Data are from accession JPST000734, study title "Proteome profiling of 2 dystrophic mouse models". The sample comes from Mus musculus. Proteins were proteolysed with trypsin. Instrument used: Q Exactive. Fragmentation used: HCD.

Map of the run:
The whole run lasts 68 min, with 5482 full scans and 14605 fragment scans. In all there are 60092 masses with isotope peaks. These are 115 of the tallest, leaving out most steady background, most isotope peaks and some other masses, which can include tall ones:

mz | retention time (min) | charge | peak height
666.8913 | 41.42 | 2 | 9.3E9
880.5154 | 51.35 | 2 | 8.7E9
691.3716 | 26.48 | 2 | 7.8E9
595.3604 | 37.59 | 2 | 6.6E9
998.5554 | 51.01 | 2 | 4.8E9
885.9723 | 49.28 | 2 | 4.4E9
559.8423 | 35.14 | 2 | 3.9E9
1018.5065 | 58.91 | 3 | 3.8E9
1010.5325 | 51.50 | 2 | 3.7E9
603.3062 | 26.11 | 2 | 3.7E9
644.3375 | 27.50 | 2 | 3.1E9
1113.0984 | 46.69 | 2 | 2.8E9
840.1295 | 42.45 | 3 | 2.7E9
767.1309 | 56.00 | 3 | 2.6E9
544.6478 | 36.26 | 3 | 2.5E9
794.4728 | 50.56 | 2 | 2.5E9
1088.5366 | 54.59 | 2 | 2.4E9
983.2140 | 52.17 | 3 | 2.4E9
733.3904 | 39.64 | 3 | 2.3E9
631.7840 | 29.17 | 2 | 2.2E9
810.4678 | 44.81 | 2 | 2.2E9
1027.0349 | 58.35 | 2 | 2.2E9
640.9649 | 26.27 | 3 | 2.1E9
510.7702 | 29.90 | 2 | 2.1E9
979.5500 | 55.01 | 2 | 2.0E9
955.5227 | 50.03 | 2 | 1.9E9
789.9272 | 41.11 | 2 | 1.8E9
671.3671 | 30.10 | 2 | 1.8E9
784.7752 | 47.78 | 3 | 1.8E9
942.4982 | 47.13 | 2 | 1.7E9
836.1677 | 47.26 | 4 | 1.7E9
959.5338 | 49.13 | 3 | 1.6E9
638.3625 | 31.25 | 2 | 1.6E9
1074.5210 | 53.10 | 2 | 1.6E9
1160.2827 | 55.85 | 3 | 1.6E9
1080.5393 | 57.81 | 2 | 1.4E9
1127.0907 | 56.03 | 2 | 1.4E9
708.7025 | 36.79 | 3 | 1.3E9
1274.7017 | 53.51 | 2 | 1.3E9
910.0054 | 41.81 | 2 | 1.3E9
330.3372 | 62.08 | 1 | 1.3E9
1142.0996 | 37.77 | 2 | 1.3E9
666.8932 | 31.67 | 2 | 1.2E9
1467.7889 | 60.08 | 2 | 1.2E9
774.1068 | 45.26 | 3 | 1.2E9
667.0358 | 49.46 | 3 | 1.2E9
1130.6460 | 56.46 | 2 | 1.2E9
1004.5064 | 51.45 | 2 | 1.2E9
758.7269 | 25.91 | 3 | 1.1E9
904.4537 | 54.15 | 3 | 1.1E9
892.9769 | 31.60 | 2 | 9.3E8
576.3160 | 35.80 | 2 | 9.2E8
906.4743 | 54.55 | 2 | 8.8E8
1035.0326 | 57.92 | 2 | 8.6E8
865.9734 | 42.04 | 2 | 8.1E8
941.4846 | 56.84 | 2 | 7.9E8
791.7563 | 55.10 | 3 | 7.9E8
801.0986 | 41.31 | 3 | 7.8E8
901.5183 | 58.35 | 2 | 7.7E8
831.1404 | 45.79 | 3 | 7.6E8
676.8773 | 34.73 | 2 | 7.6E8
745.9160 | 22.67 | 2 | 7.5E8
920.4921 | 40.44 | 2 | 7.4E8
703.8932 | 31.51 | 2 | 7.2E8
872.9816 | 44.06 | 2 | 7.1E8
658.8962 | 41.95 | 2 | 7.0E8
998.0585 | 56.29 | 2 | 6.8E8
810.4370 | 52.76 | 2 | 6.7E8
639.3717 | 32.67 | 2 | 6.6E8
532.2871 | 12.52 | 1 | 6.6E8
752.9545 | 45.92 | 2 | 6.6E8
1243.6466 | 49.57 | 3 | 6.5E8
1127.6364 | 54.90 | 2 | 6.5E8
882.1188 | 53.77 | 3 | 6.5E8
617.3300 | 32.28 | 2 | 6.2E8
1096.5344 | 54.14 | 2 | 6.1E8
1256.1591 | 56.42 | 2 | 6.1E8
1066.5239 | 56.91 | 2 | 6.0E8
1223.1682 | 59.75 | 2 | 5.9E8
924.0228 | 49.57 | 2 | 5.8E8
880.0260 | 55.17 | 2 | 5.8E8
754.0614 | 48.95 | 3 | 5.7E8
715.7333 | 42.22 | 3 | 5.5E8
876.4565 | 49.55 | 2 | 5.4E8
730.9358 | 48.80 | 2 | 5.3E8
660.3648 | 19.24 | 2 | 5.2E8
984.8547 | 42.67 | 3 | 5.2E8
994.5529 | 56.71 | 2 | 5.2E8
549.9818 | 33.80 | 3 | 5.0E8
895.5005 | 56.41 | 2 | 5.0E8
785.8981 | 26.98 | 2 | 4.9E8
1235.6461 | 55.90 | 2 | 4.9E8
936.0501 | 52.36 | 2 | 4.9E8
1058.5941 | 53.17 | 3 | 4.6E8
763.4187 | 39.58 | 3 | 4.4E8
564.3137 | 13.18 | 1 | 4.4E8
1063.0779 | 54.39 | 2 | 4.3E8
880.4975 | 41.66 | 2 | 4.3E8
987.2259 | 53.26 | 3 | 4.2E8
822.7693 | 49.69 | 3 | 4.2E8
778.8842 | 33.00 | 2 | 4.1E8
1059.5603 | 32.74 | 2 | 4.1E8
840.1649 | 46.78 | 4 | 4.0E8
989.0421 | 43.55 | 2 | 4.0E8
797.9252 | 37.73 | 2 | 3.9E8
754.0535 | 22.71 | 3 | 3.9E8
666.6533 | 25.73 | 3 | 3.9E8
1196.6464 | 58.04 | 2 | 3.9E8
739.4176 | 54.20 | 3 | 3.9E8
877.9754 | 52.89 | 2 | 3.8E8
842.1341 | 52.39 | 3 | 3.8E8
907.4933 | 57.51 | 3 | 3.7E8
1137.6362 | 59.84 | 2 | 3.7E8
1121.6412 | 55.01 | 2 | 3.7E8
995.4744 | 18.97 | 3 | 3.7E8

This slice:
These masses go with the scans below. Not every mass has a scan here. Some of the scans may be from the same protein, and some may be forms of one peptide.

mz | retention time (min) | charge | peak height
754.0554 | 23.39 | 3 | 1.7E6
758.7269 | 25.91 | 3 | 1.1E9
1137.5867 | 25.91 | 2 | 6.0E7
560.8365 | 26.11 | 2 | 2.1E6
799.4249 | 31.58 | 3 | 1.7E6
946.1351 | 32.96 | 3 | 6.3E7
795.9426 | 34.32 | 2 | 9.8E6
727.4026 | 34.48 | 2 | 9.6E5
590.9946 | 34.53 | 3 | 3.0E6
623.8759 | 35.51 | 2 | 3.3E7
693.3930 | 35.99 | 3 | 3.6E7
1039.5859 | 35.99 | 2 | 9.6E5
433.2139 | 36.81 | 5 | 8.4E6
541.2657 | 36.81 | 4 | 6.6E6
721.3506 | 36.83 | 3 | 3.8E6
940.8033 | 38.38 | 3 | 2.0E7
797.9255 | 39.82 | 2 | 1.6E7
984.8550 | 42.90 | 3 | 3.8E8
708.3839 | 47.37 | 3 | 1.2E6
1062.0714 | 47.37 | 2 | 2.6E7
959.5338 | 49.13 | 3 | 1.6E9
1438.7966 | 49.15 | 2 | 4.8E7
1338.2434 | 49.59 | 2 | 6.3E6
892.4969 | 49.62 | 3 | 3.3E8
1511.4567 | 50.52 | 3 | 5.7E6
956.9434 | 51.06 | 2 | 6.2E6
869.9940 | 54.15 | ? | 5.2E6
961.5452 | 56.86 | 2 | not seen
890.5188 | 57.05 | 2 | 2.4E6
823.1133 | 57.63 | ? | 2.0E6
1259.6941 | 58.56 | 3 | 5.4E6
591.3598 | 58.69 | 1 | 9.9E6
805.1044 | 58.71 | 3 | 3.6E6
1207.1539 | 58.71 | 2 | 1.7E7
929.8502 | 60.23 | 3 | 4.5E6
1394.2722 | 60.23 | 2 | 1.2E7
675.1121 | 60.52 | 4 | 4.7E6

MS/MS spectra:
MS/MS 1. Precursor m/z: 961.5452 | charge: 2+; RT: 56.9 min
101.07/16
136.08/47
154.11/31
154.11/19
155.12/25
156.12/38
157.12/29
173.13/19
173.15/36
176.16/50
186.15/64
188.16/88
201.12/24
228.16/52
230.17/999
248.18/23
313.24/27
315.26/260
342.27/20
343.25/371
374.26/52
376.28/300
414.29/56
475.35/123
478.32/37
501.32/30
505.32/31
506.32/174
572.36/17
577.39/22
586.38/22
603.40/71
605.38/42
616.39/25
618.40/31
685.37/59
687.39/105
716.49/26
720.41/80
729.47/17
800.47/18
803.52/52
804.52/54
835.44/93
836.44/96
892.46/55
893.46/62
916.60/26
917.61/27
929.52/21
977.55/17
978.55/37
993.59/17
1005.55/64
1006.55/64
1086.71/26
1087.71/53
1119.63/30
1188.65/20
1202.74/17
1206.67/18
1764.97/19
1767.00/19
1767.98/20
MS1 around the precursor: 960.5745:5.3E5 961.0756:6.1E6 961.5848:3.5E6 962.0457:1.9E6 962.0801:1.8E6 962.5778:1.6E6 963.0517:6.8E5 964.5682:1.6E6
Fragment assignments:
y1	376.28
y3	616.39
y4	729.47
y6	993.59
b1	343.25
b2	414.29
b3	501.32
b4	572.36
b5	687.39
b6	800.47
b7	929.52
a1	315.26
immonium Y	136.08
tag ion	230.17
Ranked matches:
- [TMT6plex]-LASADIETYLPE[Methyl]K[TMT6plex] (prob. 0.60)

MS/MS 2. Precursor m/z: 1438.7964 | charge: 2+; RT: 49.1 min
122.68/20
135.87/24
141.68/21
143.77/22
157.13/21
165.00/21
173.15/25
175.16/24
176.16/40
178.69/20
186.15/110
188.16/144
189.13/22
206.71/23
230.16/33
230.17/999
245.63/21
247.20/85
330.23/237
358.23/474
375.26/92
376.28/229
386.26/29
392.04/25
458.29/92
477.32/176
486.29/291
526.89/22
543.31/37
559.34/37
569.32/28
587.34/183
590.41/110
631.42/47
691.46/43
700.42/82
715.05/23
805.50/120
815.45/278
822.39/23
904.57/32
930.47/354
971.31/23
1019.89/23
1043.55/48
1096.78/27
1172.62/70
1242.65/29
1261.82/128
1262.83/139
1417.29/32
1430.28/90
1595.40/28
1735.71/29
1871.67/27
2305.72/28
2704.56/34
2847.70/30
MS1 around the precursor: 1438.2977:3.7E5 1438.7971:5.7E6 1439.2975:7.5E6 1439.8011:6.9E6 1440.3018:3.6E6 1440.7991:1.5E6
Fragment assignments:
y1	376.28
y2	477.32
y3	590.41
y4	691.46
y5	805.50
y6	904.57
y7	1261.82
b1	358.23
b2	486.29
b3	587.34
b4	700.42
b5	815.45
b6	930.47
b7	1043.55
b9	1242.65
b3-H2O	569.32
a1	330.23
a2	458.29
a3	559.34
precursor-NH3^2	1430.28
tag ion	230.17
y7 isotope	1262.83
Ranked matches:
- [TMT6plex]-QQTLDDLQAEEDK[TMT6plex]VNTLTK[TMT6plex] (prob. 0.99)

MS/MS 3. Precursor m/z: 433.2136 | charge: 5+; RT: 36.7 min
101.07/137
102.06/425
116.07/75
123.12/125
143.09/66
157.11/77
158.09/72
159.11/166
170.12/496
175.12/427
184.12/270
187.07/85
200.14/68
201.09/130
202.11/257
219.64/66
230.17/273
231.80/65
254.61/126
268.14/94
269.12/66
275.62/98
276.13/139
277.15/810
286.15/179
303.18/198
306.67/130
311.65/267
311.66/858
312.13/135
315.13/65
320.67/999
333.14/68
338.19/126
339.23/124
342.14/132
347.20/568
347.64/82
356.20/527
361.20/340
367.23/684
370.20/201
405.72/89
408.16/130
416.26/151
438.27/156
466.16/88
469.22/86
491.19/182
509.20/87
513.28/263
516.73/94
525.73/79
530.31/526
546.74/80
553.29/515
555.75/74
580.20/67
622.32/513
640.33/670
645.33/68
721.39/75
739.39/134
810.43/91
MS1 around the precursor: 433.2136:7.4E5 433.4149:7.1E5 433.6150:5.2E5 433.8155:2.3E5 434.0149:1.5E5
Fragment assignments:
y1	175.12
y2	303.18
y3	416.26
y4	530.31
y5^2	342.14
y9^2	555.75
b1	367.23
b1^2	184.12
b2	438.27
b2^2	219.64
b3	553.29
b3^2	277.15
b4	640.33
b4^2	320.67
b5	739.39
b5^2	370.20
b6	810.43
b6^2	405.72
y1-H2O	157.11
y1-NH3	158.09
y2-NH3	286.15
y4-NH3	513.28
y5-H2O^2	333.14
y9-H2O^2	546.74
b4-H2O	622.32
b4-H2O^2	311.66
b5-H2O	721.39
b5-H2O^2	361.20
a1	339.23
internal-AD	187.07
internal-AE	201.09
internal-GEQ	315.13
immonium Q	101.07
immonium E	102.06
tag ion	230.17
Ranked matches:
- [TMT6plex]-HADSVAELGEQIDNLQR and a calcium ion in place of two protons (+37.947 Da), position not fixed by the fragments (prob. 0.90)

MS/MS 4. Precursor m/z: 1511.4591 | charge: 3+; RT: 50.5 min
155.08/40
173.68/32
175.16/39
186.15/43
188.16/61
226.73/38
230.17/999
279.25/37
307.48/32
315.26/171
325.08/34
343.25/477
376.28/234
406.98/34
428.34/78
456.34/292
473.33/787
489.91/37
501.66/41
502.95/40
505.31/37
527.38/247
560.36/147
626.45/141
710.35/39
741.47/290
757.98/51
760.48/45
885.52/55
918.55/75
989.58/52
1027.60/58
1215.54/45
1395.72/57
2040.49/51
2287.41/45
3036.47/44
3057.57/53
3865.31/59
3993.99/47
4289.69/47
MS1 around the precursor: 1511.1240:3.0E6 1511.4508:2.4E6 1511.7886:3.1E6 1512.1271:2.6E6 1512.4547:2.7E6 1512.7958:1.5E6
Fragment assignments:
y1	376.28
y2	473.33
y3	560.36
y5	760.48
y7	918.55
y8	989.58
b1	343.25
b2	456.34
b3	527.38
b4	626.45
b5	741.47
b7	885.52
b9	1027.60
a1	315.26
a2	428.34
internal-PG	155.08
tag ion	230.17
Ranked matches:
- [TMT6plex]-LLAVDSGAAPSDDK[TMT6plex]GSSAVTNELC[Carbamidomethyl]SPPGSSNVAGTSLSPK[TMT6plex] as its M+1 isotope (prob. 0.85)

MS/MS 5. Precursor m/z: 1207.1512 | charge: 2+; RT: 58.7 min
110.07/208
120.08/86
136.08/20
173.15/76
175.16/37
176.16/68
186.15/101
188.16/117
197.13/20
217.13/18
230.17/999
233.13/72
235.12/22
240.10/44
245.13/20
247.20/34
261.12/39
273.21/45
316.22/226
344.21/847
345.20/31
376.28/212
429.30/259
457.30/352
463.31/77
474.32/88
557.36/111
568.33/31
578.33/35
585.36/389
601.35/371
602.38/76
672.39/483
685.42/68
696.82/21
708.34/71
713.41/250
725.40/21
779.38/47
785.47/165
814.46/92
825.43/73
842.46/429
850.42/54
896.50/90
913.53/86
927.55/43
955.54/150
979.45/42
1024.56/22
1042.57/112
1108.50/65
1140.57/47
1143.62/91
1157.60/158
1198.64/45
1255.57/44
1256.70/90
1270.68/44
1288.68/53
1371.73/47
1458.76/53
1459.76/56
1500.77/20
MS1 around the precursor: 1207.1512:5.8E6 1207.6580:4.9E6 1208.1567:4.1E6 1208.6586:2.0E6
Fragment assignments:
y1	376.28
y4	601.35
y5	672.39
y6	785.47
y7	913.53
y9	1143.62
y10	1256.70
y12	1458.76
b1	344.21
b2	457.30
b3	585.36
b4	713.41
b5	842.46
b6	955.54
b7	1042.57
b8	1157.60
b9	1270.68
b10	1371.73
b11	1500.77
y7-NH3	896.50
b3-NH3	568.33
b5-NH3	825.43
b7-H2O	1024.56
b8-NH3	1140.57
a1	316.22
a2	429.30
a3	557.36
a4	685.42
a5	814.46
a6	927.55
precursor-NH3^2	1198.64
internal-AE[Dehydrated]G	240.10
tag ion	230.17
y12 isotope	1459.76
Ranked matches:
- [TMT6plex]-NLQQEISDLTEQIAE[Dehydrated]GGK[TMT6plex] (prob. 0.85)

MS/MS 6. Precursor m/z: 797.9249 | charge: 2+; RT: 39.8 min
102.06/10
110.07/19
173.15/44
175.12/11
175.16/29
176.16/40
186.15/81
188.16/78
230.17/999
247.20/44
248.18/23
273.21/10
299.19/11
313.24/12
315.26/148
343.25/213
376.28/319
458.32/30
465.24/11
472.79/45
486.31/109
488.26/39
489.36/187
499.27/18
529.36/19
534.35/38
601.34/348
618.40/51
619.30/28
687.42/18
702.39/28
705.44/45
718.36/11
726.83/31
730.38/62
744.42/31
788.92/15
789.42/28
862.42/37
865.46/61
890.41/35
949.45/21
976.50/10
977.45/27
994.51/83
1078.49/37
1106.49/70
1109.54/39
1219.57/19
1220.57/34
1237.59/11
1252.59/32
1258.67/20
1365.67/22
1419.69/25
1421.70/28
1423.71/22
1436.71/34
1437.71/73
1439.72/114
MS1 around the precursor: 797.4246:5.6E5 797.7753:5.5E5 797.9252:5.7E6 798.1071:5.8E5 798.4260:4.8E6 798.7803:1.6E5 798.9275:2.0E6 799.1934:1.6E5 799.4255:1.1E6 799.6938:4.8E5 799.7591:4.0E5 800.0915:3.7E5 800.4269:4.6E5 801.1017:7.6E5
Fragment assignments:
y1	376.28
y2	489.36
y3	618.40
y4	705.44
y5	865.46
y6	994.51
y7	1109.54
y8	1252.59
b1	343.25
b2	486.31
b3	601.34
b4	730.38
b5	890.41
b6	977.45
b7	1106.49
b8	1219.57
y4-H2O	687.42
y6-H2O	976.50
a1	315.26
a2	458.32
a4	702.39
a5	862.42
a6	949.45
a7	1078.49
precursor-H2O^2	788.92
immonium E	102.06
tag ion	230.17
Ranked matches:
- [TMT6plex]-LE[Methyl]DEC[Carbamidomethyl]SELK[TMT6plex] (prob. 0.90)

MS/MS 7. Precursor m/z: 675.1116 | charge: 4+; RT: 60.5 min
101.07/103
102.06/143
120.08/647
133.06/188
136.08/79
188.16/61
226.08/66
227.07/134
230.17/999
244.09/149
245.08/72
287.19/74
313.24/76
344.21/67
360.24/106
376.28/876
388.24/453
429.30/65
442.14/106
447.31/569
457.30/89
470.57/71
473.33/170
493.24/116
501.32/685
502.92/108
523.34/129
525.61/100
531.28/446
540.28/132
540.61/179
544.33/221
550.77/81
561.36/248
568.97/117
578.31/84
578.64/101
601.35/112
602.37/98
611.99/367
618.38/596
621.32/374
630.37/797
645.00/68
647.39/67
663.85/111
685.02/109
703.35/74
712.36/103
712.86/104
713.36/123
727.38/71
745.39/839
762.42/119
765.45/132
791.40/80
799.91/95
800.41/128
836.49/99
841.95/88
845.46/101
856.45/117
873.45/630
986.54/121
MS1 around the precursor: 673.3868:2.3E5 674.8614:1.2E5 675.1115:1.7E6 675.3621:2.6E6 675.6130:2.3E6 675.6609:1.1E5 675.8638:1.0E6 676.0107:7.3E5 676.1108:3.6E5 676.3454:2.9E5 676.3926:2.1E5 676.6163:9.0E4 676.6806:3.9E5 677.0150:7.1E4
Fragment assignments:
y1	376.28
y2	447.31
y3	561.36
y4	618.38
y5	765.45
y6	836.49
y10^2	663.85
y13^2	799.91
y14^2	856.45
b1	287.19
b2	388.24
b3	501.32
b4	630.37
b5	745.39
b6	873.45
b7	986.54
y2-H2O	429.30
y3-NH3	544.33
y4-NH3	601.35
y7-H2O^2	493.24
y11-NH3^2	712.36
y13-NH3^2	791.40
b5-H2O	727.38
a2	360.24
a3	473.33
a4	602.37
a6	845.46
internal-ED-H2O	227.07
internal-DQ	244.09
internal-ED	245.08
immonium Q	101.07
immonium E	102.06
immonium F	120.08
tag ion	230.17
y11-NH3^2 isotope	712.86
y11-NH3^2 2nd isotope	713.36
y13^2 isotope	800.41
Ranked matches:
- [TMT6plex]-GTLEDQIISANPLLEAFGNAK[TMT6plex] with a calcium ion in place of two protons (+37.947 Da) (unlocalised) (prob. 0.90)

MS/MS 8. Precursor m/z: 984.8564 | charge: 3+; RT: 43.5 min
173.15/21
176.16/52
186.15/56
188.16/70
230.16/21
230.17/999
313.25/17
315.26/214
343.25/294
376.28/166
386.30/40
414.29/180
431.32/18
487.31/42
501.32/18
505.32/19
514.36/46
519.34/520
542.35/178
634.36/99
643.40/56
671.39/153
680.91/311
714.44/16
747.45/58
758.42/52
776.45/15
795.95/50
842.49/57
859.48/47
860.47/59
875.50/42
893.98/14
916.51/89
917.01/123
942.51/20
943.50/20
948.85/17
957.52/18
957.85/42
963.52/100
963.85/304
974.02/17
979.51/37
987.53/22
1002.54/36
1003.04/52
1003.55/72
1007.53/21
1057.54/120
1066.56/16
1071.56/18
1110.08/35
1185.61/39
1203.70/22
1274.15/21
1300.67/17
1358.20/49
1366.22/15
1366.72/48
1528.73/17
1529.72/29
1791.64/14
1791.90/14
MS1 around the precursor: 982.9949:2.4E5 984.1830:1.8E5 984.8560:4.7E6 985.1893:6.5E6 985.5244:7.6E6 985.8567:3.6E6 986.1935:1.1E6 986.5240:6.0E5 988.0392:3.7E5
Fragment assignments:
y1	376.28
y2	519.34
y3	634.36
y4	747.45
y5	875.50
y7^2	680.91
y11^2	916.51
y12^2	974.02
b1	343.25
b2	414.29
b3	542.35
b4	671.39
b5	758.42
b6	859.48
y2-H2O	501.32
b7-CH4SO	942.51
b8-CH4SO	1057.54
b12-CH4SO	1528.73
a1	315.26
a2	386.30
a3	514.36
a4	643.40
precursor-CH4SO^3	963.52
tag ion	230.17
y11^2 isotope	917.01
precursor-CH4SO^3 isotope	963.85
Ranked matches:
- [TMT6plex]-LAQESTM[Oxidation]DVE[Methyl]NDK[TMT6plex]QQLDE[Methyl]K[TMT6plex] (prob. 0.70)
- [TMT6plex]-LAQESTM[Oxidation]DVEND[Methyl]K[TMT6plex]QQLDE[Methyl]K[TMT6plex] (prob. 0.15)
The fragments leave the site open.

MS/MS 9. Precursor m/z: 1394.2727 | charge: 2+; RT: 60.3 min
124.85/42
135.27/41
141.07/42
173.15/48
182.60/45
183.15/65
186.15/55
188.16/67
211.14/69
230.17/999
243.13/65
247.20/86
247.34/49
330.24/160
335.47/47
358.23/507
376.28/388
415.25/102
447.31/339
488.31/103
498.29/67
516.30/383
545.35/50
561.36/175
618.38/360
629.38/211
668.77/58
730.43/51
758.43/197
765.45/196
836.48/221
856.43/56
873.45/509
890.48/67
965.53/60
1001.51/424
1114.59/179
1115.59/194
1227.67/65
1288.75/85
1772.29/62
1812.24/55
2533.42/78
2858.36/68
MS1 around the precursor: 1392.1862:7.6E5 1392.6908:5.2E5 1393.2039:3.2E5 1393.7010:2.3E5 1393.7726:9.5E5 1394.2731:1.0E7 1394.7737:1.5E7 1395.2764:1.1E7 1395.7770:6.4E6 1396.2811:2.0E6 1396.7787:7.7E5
Relative to scan 7, the neutral mass is about 90.11 Da heavier. Recurring here: that scan's y1, y2, y3, y4, y5 and y6.
Fragment assignments:
y1	376.28
y2	447.31
y3	561.36
y4	618.38
y5	765.45
y6	836.48
y7	965.53
y10	1288.75
b1	358.23
b2	415.25
b3	516.30
b4	629.38
b5	758.43
b6	873.45
b7	1001.51
b8	1114.59
b9	1227.67
b3-H2O	498.29
a1	330.24
a3	488.31
a5	730.43
internal-PL-CO	183.15
internal-PL	211.14
internal-LE	243.13
tag ion	230.17
b8 isotope	1115.59
Ranked matches:
- [TMT6plex]-QGTLEDQIISANPLLEAFGNAK[TMT6plex] (prob. 0.99)

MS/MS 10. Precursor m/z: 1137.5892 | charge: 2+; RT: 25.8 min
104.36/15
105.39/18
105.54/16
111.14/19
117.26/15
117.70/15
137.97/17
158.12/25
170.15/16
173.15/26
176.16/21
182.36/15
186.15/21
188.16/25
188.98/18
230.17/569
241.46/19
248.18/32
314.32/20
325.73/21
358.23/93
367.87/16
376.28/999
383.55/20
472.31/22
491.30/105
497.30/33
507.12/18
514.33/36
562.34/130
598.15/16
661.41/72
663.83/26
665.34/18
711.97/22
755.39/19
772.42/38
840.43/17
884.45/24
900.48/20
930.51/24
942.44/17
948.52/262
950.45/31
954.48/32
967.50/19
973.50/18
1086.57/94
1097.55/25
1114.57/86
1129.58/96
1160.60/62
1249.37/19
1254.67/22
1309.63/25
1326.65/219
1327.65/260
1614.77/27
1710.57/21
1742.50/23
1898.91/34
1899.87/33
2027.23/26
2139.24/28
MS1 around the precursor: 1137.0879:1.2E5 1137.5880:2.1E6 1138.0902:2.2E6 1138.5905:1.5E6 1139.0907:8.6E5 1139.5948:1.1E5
Fragment assignments:
y1	376.28
y2	491.30
y3	562.34
y4	661.41
y7	948.52
y9	1160.60
b1	358.23
b2	514.33
b4	772.42
b5	900.48
b7	1114.57
b9	1326.65
b9^2	663.83
b15	1898.91
y7-H2O	930.51
y13-NH3	1614.77
b2-NH3	497.30
b4-NH3	755.39
b6-NH3	954.48
b7-NH3	1097.55
b9-NH3	1309.63
a7	1086.57
tag ion	230.17
b9 isotope	1327.65
Ranked matches:
- [TMT6plex]-QREEQAE[Methyl]PDGTEVADK[TMT6plex] (prob. 0.90)

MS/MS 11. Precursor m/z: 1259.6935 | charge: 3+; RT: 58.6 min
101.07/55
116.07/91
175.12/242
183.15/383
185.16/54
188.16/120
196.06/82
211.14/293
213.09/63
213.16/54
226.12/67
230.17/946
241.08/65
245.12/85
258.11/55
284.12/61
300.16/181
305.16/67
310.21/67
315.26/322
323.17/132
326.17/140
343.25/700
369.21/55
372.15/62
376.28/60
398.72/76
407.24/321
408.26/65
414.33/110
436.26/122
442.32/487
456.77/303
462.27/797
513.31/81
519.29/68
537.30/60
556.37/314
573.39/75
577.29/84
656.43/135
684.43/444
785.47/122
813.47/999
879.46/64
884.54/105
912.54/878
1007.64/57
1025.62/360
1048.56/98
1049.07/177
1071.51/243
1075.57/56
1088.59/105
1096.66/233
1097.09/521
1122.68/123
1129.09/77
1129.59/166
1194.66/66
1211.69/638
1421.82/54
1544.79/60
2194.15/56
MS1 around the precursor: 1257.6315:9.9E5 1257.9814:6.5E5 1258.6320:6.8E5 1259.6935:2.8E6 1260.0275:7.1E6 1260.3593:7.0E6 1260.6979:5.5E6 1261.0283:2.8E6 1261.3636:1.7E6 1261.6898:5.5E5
Fragment assignments:
y1	175.12
y4	462.27
y5	577.29
y17^2	1129.09
b1	343.25
b2	442.32
b3	556.37
b4	684.43
b5	813.47
b6	912.54
b7	1025.62
b8	1096.66
b9	1211.69
b11	1421.82
y2-NH3	245.12
y9-CH4SO	1071.51
y17-CH4SO^2	1097.09
b9-NH3	1194.66
a1	315.26
a2	414.33
a4	656.43
a5	785.47
a6	884.54
internal-PL-CO	183.15
internal-VL-CO	185.16
internal-PL	211.14
internal-DP	213.09
internal-VL	213.16
internal-PQ	226.12
internal-QE	258.11
internal-ADP	284.12
internal-LAD	300.16
internal-PLV	310.21
internal-PPQ	323.17
internal-DPL	326.17
internal-NQE	372.15
internal-PPQL	436.26
internal-PPQLT	537.30
immonium Q	101.07
tag ion	230.17
y17^2 isotope	1129.59
Ranked matches:
- [TMT6plex]-LVNQEVLADPLVPPQLTIK[TMT6plex]DFYM[Oxidation]TDSISR (prob. 0.99)

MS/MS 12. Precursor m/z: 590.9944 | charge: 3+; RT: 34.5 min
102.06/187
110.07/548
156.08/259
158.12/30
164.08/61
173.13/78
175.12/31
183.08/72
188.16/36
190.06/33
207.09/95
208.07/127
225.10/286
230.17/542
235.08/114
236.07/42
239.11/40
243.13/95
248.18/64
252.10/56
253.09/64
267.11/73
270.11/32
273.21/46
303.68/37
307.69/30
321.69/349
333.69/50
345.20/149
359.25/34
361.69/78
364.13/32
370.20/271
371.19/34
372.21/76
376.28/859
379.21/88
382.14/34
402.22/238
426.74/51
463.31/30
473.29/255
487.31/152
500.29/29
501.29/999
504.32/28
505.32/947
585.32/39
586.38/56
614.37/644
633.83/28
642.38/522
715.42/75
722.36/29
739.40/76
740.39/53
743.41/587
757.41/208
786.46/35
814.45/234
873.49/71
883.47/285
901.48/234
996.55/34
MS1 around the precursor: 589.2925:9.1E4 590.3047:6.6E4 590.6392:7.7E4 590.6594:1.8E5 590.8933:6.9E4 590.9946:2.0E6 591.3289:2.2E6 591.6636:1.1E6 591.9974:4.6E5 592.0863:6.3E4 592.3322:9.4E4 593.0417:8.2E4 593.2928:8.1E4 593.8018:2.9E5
Fragment assignments:
y1	376.28
y2	505.32
y3	642.38
y3^2	321.69
y4	757.41
y4^2	379.21
b1	345.20
b2	402.22
b3	501.29
b4	614.37
b5	743.41
b6	814.45
b7	901.48
b10^2	633.83
y1-NH3	359.25
y2-H2O	487.31
y4-H2O	739.40
y4-NH3	740.39
y4-H2O^2	370.20
y5-H2O^2	426.74
b7-H2O	883.47
b8-H2O	996.55
a3	473.29
a4	586.38
a5	715.42
a6	786.46
a7	873.49
precursor-NH3^3	585.32
internal-N[Deamidated]H-CO	225.10
internal-HE-CO	239.11
internal-IE	243.13
internal-N[Deamidated]H	253.09
internal-HE	267.11
internal-N[Deamidated]HE-H2O	364.13
internal-N[Deamidated]HE	382.14
immonium E	102.06
immonium H	110.07
tag ion	230.17
Ranked matches:
- [TMT6plex]-DGVIEASIN[Deamidated]HEK[TMT6plex] (prob. 0.99)

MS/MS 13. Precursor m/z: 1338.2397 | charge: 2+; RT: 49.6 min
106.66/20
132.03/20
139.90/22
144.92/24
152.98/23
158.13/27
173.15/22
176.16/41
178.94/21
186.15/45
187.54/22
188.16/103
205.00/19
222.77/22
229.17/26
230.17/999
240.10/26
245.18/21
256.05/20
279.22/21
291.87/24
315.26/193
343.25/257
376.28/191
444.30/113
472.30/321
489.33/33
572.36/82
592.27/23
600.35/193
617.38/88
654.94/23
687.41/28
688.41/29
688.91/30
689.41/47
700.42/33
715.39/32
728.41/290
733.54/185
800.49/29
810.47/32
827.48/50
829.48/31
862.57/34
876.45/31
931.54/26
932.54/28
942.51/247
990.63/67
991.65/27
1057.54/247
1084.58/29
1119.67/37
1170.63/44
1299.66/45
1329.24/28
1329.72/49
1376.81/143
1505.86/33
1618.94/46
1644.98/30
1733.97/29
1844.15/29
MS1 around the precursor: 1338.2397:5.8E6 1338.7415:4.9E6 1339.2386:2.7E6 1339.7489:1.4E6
Fragment assignments:
y1	376.28
y2	733.54
y3	862.57
y4	990.63
y5	1119.67
y8	1376.81
y8^2	688.91
y9	1505.86
y10	1618.94
y11	1733.97
b1	343.25
b2	472.30
b3	600.35
b4	728.41
b5	827.48
b6	942.51
b7	1057.54
b8	1170.63
b9	1299.66
a1	315.26
a2	444.30
a3	572.36
a4	700.42
precursor-H2O^2	1329.24
precursor-NH3^2	1329.72
tag ion	230.17
y8^2 isotope	689.41
Ranked matches:
- [TMT6plex]-LEQQVDDLEGSLEQEK[TMT6plex]K[TMT6plex] (prob. 0.99)

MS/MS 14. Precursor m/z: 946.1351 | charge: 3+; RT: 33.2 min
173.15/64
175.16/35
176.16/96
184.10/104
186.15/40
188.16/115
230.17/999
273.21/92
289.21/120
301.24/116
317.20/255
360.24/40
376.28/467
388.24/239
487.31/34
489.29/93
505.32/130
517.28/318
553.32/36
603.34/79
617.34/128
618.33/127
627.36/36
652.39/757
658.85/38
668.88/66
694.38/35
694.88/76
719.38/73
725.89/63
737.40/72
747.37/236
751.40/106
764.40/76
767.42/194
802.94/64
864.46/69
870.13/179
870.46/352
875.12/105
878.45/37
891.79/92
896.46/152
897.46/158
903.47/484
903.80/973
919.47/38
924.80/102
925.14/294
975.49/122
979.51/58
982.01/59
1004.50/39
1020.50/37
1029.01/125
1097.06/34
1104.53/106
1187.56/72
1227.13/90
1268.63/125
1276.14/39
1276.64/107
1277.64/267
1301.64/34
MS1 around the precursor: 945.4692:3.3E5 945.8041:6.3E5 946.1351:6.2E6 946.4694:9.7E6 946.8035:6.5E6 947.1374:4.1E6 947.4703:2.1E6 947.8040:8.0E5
Fragment assignments:
y1	376.28
y2	505.32
y3	652.39
b1	317.20
b2	388.24
b3	517.28
b4	618.33
b5	747.37
b6	975.49
b7	1104.53
y2-H2O	487.31
y4-NH3	764.40
b8-CH4SO	1187.56
a1	289.21
a2	360.24
a3	489.29
a5	719.38
tag ion	230.17
Ranked matches:
- [TMT6plex]-SAETEK[Succinyl]EM[Oxidation]AN[Deamidated]MK[TMT6plex]EEFEK[TMT6plex] as its M+1 isotope (prob. 0.80)
- [TMT6plex]-SAETEK[Succinyl]EMANM[Oxidation]K[TMT6plex]EEFEK[TMT6plex] as its M+2 isotope (prob. 0.05)
- [TMT6plex]-SAETEK[Succinyl]EM[Oxidation]ANMK[TMT6plex]EEFEK[TMT6plex] as its M+2 isotope (prob. 0.05)

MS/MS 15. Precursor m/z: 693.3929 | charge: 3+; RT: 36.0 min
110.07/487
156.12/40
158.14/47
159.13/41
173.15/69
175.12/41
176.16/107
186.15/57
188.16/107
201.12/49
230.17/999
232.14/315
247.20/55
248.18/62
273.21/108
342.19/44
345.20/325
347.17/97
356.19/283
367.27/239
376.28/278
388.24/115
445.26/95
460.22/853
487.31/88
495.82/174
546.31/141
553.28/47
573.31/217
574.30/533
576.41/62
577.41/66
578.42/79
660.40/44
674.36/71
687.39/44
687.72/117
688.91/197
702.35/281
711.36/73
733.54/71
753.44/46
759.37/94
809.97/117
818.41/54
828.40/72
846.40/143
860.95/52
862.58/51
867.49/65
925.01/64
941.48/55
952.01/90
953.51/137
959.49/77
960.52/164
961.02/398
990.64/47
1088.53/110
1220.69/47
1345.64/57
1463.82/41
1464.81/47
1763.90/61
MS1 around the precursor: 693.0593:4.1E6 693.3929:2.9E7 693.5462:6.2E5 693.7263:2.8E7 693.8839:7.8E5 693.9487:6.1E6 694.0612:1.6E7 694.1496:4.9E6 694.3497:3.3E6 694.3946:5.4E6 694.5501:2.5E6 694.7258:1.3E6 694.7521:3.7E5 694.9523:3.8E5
Against scan 13, this peptide measures about 597.31 Da lighter. Shared peaks include that scan's y1, y2, y3, y4 and y8^2. Shifted by that mass: that scan's b6 to 345.20 (b1 here), b7 to 460.22 (b2 here), b8 to 573.31 (b3 here), b9 to 702.35 (b4 here).
Fragment assignments:
y1	376.28
y2	733.54
y2^2	367.27
y3	862.58
y4	990.64
y4^2	495.82
y7^2	660.40
y8^2	688.91
y9^2	753.44
y10^2	809.97
y11^2	867.49
b1	345.20
b2	460.22
b3	573.31
b4	702.35
b5	759.37
b6	846.40
b7	959.49
b8	1088.53
b10	1345.64
y4-NH3^2	487.31
b6-H2O	828.40
b7-H2O	941.48
a4	674.36
a6	818.41
precursor-H2O^3	687.39
precursor-NH3^3	687.72
internal-SL	201.12
tag ion	230.17
Ranked matches:
- [TMT6plex]-DDLEGSLEQEK[TMT6plex]K[TMT6plex] (prob. 0.99)

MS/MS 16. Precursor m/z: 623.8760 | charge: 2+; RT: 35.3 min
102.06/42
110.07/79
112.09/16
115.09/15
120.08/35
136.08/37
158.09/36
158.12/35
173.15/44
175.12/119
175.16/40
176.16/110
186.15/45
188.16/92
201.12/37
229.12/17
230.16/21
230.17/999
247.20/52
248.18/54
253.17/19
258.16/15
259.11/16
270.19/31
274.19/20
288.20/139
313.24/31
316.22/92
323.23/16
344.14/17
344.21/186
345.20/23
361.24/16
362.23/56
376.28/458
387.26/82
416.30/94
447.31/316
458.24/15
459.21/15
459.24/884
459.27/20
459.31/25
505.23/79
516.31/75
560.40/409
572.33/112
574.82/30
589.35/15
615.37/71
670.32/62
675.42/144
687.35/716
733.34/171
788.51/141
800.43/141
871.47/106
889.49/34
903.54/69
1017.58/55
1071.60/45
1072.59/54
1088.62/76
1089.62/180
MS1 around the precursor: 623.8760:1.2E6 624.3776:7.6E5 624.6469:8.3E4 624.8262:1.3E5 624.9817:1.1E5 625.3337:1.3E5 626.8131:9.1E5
Fragment assignments:
y1	376.28
y2	447.31
y3	560.40
y4	675.42
y5	788.51
y6	903.54
b1	344.21
b2	459.24
b3	572.33
b4	687.35
b5	800.43
b6	871.47
b4-NH3	670.32
a1	316.22
precursor-NH3^2	615.37
internal-DI-CO	201.12
internal-DI	229.12
internal-DID	344.14
tag ion	230.17
Ranked matches:
- [TMT6plex]-NDIDIAK[TMT6plex] (prob. 0.50)
- [TMT6plex]-NDIDLAK[TMT6plex] (prob. 0.50)
The I/L forms fit the peaks equally well.

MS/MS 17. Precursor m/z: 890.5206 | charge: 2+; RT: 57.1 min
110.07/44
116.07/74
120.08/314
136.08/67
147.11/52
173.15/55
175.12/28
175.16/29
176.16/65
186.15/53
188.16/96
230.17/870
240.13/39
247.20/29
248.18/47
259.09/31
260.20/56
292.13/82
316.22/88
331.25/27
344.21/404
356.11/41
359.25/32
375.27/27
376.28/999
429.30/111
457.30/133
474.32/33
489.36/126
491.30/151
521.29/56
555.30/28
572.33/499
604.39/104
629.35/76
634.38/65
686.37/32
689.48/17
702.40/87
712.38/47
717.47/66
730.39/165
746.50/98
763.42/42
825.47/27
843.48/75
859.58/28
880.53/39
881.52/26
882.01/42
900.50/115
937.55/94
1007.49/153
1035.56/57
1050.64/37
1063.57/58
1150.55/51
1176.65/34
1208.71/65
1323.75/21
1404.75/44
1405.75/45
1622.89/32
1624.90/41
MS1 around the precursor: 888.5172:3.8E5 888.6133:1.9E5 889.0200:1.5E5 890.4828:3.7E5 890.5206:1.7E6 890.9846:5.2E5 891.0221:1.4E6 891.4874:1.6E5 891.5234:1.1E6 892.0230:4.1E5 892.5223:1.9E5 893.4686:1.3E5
Fragment assignments:
y1	376.28
y2	491.30
y3	604.39
y4	717.47
y5	880.53
y6	937.55
y7	1050.64
y9	1208.71
y10	1323.75
b1	344.21
b2	457.30
b3	572.33
b4	629.35
b5	730.39
b6	843.48
b7	900.50
b8	1063.57
b9	1176.65
b11	1404.75
y1-NH3	359.25
b3-NH3	555.30
b5-H2O	712.38
b6-H2O	825.47
a1	316.22
a2	429.30
a5	702.40
a8	1035.56
precursor-H2O^2	881.52
precursor-NH3^2	882.01
immonium Y	136.08
tag ion	230.17
b11 isotope	1405.75
Ranked matches:
- [TMT6plex]-NLDGTLGYLLDK[TMT6plex] (prob. 0.99)

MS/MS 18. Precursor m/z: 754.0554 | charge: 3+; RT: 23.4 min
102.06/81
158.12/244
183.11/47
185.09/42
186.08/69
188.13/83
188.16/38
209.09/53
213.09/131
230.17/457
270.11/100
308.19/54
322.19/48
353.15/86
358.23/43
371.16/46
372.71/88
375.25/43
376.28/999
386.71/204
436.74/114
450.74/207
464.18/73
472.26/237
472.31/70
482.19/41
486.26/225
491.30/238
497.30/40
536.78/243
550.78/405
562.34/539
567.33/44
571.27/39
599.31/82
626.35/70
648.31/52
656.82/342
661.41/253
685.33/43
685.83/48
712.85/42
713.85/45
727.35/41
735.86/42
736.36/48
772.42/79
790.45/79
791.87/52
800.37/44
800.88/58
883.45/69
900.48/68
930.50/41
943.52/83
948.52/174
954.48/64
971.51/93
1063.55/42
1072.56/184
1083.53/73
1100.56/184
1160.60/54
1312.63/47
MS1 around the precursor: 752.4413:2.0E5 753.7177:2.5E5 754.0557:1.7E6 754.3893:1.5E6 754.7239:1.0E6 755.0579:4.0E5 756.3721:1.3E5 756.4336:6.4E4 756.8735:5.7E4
Against scan 10, the neutral mass is about 14.02 Da lighter. Recurring here: that scan's b4, b5, y1, y2, y3, y4, y7 and y9. Moved by the same mass, divided by the ion's charge: scan 10's b7 to 1100.56, b9 to 1312.63, b9^2 to 656.82.
Fragment assignments:
y1	376.28
y2	491.30
y3	562.34
y4	661.41
y5	790.45
y7	948.52
y8	1063.55
y9	1160.60
b1	358.23
b3^2	322.19
b4	772.42
b4^2	386.71
b5	900.48
b5^2	450.74
b6	971.51
b6^2	486.26
b7	1100.56
b7^2	550.78
b8^2	599.31
b9	1312.63
b9^2	656.82
b10^2	685.33
b11^2	735.86
b12^2	800.37
y7-H2O	930.50
y12-NH3^2	736.36
y13-NH3^2	800.88
b2-NH3	497.30
b3-NH3	626.35
b5-NH3	883.45
b6-NH3	954.48
b7-NH3	1083.53
b9-NH3^2	648.31
b12-NH3^2	791.87
a6	943.52
a7	1072.56
internal-PD-CO	185.09
internal-PD	213.09
internal-PDG	270.11
internal-PDGT	371.16
immonium E	102.06
tag ion	230.17
b10^2 isotope	685.83
Ranked matches:
- [TMT6plex]-QREEQAEPDGTEVADK[TMT6plex] (prob. 0.99)

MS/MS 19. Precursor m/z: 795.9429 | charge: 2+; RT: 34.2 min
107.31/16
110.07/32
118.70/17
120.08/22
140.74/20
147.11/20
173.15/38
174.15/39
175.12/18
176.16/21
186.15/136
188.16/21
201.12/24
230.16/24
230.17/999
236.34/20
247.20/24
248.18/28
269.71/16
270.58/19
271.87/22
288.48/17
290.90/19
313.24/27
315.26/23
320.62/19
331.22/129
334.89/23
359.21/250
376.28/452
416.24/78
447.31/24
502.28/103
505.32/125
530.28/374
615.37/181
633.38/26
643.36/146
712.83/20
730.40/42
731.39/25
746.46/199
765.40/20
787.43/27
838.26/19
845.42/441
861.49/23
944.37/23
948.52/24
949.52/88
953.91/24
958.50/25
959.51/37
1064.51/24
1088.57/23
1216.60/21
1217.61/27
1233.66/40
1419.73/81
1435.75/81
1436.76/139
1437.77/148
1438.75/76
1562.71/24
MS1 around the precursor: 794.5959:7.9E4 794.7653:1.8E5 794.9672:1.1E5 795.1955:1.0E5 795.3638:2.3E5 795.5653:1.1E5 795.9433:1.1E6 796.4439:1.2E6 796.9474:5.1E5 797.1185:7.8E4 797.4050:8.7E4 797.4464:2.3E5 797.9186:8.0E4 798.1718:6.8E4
Fragment assignments:
y1	376.28
y2	505.32
y3	633.38
y4	746.46
y5	861.49
y6	948.52
b1	359.21
b2	416.24
b3	530.28
b4	643.36
b5	730.40
b6	845.42
b7	958.50
y3-H2O	615.37
a1	331.22
a3	502.28
precursor-NH3^2	787.43
internal-IS	201.12
tag ion	230.17
Ranked matches:
- [TMT6plex]-EGNISDLQEK[TMT6plex] (prob. 0.99)

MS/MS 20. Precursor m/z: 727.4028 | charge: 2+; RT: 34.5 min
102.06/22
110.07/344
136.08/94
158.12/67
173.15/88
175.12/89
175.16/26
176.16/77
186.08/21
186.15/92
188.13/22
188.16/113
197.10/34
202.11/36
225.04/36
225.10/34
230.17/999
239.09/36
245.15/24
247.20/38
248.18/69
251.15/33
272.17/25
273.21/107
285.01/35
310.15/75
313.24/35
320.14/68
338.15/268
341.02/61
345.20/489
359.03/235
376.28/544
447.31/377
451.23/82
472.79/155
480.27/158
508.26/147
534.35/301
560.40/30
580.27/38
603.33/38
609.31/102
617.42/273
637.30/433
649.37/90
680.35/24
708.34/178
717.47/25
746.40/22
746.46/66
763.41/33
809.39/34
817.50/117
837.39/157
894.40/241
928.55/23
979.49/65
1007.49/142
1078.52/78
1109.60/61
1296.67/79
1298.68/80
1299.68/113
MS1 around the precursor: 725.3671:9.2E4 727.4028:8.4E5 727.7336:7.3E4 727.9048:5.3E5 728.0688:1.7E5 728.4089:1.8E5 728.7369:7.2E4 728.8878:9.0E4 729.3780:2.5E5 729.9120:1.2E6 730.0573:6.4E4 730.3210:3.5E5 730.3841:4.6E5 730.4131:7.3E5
Fragment assignments:
y1	376.28
y2	447.31
y3	560.40
y4	617.42
y5	746.46
y6	817.50
y8	1109.60
b1	345.20
b2	508.26
b3	637.30
b4	708.34
b5	837.39
b6	894.40
b7	1007.49
b8	1078.52
a2	480.27
a3	609.31
a4	680.35
a5	809.39
a7	979.49
immonium E	102.06
immonium Y	136.08
tag ion	230.17
Ranked matches:
- [TMT6plex]-DYEAEGIAK[TMT6plex] (prob. 0.99)

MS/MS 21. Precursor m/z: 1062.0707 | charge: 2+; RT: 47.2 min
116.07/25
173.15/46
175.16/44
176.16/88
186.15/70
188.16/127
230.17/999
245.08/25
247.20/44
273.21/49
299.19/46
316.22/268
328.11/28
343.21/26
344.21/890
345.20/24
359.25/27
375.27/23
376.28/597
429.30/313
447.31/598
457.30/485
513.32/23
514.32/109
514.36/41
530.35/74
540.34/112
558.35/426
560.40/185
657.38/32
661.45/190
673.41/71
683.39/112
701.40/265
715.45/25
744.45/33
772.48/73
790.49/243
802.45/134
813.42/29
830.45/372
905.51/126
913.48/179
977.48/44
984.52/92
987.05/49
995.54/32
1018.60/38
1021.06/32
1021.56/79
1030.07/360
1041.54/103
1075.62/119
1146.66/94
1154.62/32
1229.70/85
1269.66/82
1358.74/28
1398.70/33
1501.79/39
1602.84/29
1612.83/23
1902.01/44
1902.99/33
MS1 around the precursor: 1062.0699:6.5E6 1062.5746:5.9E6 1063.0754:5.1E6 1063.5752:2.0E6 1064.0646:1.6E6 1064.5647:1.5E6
Fragment assignments:
y1	376.28
y2	447.31
y3	560.40
y4	661.45
y5	790.49
y6	905.51
y7	1018.60
y8	1075.62
y9	1146.66
b1	344.21
b2	457.30
b3	558.35
b4	701.40
b5	830.45
b6	977.48
y1-NH3	359.25
y5-H2O	772.48
y10-CH4SO	1229.70
y11-CH4SO	1358.74
y12-CH4SO	1501.79
y13-CH4SO	1602.84
b3-H2O	540.34
b4-H2O	683.39
b5-NH3	813.42
b6-CH4SO	913.48
b7-CH4SO	984.52
b8-CH4SO	1041.54
b9-CH4SO	1154.62
b10-CH4SO	1269.66
b11-CH4SO	1398.70
b13-CH4SO	1612.83
a1	316.22
a2	429.30
a3	530.35
a4	673.41
a5	802.45
precursor-CH4SO^2	1030.07
internal-DE	245.08
tag ion	230.17
Ranked matches:
- [TMT6plex]-NLTE[Methyl]EM[Oxidation]AGLDETIAK[TMT6plex] (prob. 0.90)

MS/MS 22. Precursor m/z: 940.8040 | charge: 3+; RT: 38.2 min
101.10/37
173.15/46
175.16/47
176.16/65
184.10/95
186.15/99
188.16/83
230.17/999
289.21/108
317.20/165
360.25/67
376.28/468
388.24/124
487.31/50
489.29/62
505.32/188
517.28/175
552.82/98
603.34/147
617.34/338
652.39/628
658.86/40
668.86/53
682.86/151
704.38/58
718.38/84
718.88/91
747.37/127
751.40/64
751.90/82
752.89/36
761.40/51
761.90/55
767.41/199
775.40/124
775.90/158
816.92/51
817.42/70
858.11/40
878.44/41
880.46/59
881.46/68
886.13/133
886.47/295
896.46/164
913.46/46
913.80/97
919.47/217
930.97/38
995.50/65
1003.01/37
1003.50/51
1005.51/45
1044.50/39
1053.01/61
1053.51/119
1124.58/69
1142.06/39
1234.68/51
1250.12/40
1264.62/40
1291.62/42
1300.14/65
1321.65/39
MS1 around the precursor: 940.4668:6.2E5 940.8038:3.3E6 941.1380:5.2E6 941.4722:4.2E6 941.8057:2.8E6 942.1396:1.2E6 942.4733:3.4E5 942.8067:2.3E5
Fragment assignments:
y1	376.28
y2	505.32
y3	652.39
b1	317.20
b2	388.24
b3	517.28
b5	747.37
b6^2	552.82
b7^2	617.34
b8^2	682.86
b9^2	718.38
y2-H2O	487.31
a1	289.21
a2	360.25
a3	489.29
tag ion	230.17
b9^2 isotope	718.88
Ranked matches:
- [TMT6plex]-SAETEK[TMT6plex]EMAN[Deamidated]MK[Succinyl]EEFEK[TMT6plex] as its M+1 isotope (prob. 0.80)
- [TMT6plex]-SAETEK[TMT6plex]EMANMK[Succinyl]EEFEK[TMT6plex] as its M+2 isotope (prob. 0.10)
A deamidated peptide is hard to tell from a heavier isotope of the unmodified one.

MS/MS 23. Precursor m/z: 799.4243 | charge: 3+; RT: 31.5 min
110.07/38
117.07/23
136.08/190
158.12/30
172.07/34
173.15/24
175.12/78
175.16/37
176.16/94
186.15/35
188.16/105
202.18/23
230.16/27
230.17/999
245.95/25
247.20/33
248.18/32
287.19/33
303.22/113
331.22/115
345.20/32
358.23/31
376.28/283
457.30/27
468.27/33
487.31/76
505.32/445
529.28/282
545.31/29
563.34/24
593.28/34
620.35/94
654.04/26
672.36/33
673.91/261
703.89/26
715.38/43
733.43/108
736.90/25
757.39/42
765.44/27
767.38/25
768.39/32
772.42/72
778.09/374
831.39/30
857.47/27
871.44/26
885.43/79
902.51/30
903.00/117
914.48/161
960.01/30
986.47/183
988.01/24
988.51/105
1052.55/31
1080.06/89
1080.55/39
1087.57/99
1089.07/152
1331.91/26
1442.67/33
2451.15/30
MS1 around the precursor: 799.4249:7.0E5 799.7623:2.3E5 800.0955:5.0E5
Fragment assignments:
y1	376.28
y2	505.32
y3	620.35
y4	733.43
y7^2	673.91
y11^2	902.51
y12^2	960.01
b1	331.22
b3	593.28
b9^2	768.39
y2-H2O	487.31
b3-CH4SO	529.28
b5-CH4SO	757.39
b6-CH4SO	871.44
b7-CH4SO	986.47
a1	303.22
precursor-CH4SO^3	778.09
tag ion	230.17
Ranked matches:
- [TMT6plex]-TM[Oxidation]DVENDK[TMT6plex]QQLDEK[TMT6plex] (prob. 0.99)

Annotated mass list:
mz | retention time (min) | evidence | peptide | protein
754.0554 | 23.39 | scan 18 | [TMT6plex]-QREEQAEPDGTEVADK[TMT6plex] | Myh1 (or a close relative)
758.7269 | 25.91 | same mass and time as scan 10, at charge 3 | [TMT6plex]-QREEQAE[Methyl]PDGTEVADK[TMT6plex] | Myh1 (or a close relative)
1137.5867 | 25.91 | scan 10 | [TMT6plex]-QREEQAE[Methyl]PDGTEVADK[TMT6plex] | Myh1 (or a close relative)
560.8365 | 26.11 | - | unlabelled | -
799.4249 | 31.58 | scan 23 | [TMT6plex]-TM[Oxidation]DVENDK[TMT6plex]QQLDEK[TMT6plex] | Myh1
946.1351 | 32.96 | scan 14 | [TMT6plex]-SAETEK[Succinyl]EM[Oxidation]AN[Deamidated]MK[TMT6plex]EEFEK[TMT6plex] as its M+1 isotope (modification uncertain) | Myh1
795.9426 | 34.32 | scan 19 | [TMT6plex]-EGNISDLQEK[TMT6plex] | Dmd
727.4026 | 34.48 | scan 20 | [TMT6plex]-DYEAEGIAK[TMT6plex] | Mccc2
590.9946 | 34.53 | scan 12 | [TMT6plex]-DGVIEASIN[Deamidated]HEK[TMT6plex] | Psmd3
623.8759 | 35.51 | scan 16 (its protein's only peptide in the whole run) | [TMT6plex]-NDIDIAK[TMT6plex] (I or L uncertain) | Iigp1 (rests on one peptide)
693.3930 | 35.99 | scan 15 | [TMT6plex]-DDLEGSLEQEK[TMT6plex]K[TMT6plex] | Myh1 (or a close relative)
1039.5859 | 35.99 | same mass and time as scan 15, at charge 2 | [TMT6plex]-DDLEGSLEQEK[TMT6plex]K[TMT6plex] | Myh1 (or a close relative)
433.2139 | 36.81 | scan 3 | [TMT6plex]-HADSVAELGEQIDNLQR with a calcium ion in place of two protons (+37.947 Da) (unlocalised) | Myh1 (or a close relative)
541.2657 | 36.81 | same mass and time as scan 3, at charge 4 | [TMT6plex]-HADSVAELGEQIDNLQR with a calcium ion in place of two protons (+37.947 Da); the site is not settled | Myh1 (or a close relative)
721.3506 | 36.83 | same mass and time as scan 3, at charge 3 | [TMT6plex]-HADSVAELGEQIDNLQR with a calcium ion in place of two protons (+37.947 Da) (unlocalised) | Myh1 (or a close relative)
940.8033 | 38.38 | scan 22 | [TMT6plex]-SAETEK[TMT6plex]EMAN[Deamidated]MK[Succinyl]EEFEK[TMT6plex] as its M+1 isotope (uncertain) | Myh1
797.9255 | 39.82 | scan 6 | [TMT6plex]-LE[Methyl]DEC[Carbamidomethyl]SELK[TMT6plex] | Myh1 (or a close relative)
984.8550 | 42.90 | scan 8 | [TMT6plex]-LAQESTM[Oxidation]DVE[Methyl]NDK[TMT6plex]QQLDE[Methyl]K[TMT6plex] (site uncertain) | Myh1
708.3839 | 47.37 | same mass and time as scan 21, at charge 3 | [TMT6plex]-NLTE[Methyl]EM[Oxidation]AGLDETIAK[TMT6plex] | Myh1 (or a close relative)
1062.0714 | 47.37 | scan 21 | [TMT6plex]-NLTE[Methyl]EM[Oxidation]AGLDETIAK[TMT6plex] | Myh1 (or a close relative)
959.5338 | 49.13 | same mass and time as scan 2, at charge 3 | [TMT6plex]-QQTLDDLQAEEDK[TMT6plex]VNTLTK[TMT6plex] | Myh1 (or a close relative)
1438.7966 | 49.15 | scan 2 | [TMT6plex]-QQTLDDLQAEEDK[TMT6plex]VNTLTK[TMT6plex] | Myh1 (or a close relative)
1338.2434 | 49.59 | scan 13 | [TMT6plex]-LEQQVDDLEGSLEQEK[TMT6plex]K[TMT6plex] | Myh1 (or a close relative)
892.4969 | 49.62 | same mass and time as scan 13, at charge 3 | [TMT6plex]-LEQQVDDLEGSLEQEK[TMT6plex]K[TMT6plex] | Myh1 (or a close relative)
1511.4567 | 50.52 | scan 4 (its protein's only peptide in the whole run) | [TMT6plex]-LLAVDSGAAPSDDK[TMT6plex]GSSAVTNELC[Carbamidomethyl]SPPGSSNVAGTSLSPK[TMT6plex] as its M+1 isotope | Naca (rests on one peptide)
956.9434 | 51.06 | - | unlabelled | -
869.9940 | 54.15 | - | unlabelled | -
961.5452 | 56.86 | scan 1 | [TMT6plex]-LASADIETYLPE[Methyl]K[TMT6plex] (uncertain) | a variant or close relative of Myh1, if the peptide is right
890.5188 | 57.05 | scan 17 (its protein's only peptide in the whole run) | [TMT6plex]-NLDGTLGYLLDK[TMT6plex] | Zer1 (rests on one peptide)
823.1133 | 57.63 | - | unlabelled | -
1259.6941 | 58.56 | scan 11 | [TMT6plex]-LVNQEVLADPLVPPQLTIK[TMT6plex]DFYM[Oxidation]TDSISR | Ndufs1
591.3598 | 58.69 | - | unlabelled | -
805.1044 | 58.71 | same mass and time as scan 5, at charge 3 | [TMT6plex]-NLQQEISDLTEQIAE[Dehydrated]GGK[TMT6plex] | Myh1 (or a close relative)
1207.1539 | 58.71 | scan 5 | [TMT6plex]-NLQQEISDLTEQIAE[Dehydrated]GGK[TMT6plex] | Myh1 (or a close relative)
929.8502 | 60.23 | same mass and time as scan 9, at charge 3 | [TMT6plex]-QGTLEDQIISANPLLEAFGNAK[TMT6plex] | Myh1 (or a close relative)
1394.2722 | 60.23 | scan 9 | [TMT6plex]-QGTLEDQIISANPLLEAFGNAK[TMT6plex] | Myh1 (or a close relative)
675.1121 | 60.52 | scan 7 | [TMT6plex]-GTLEDQIISANPLLEAFGNAK[TMT6plex] plus a calcium ion in place of two protons (+37.947 Da), site not determined | Myh1 (or a close relative)

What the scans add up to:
- Scans 2, 3, 5, 6, 7, 8, 9, 10, 13, 14, 15, 18, 21, 22 and 23: 13 peptides of Myosin-1 (Myh1, Q5SX40). These scans cover residues 216-237, 371-386, 849-865, 950-958, 984-998, 1011-1029, 1034-1050, 1068-1086, 1203-1219 and 1511-1528 of its 1942 residues. 10 of the peptides could also come from a close relative. Scan 1 may belong here too.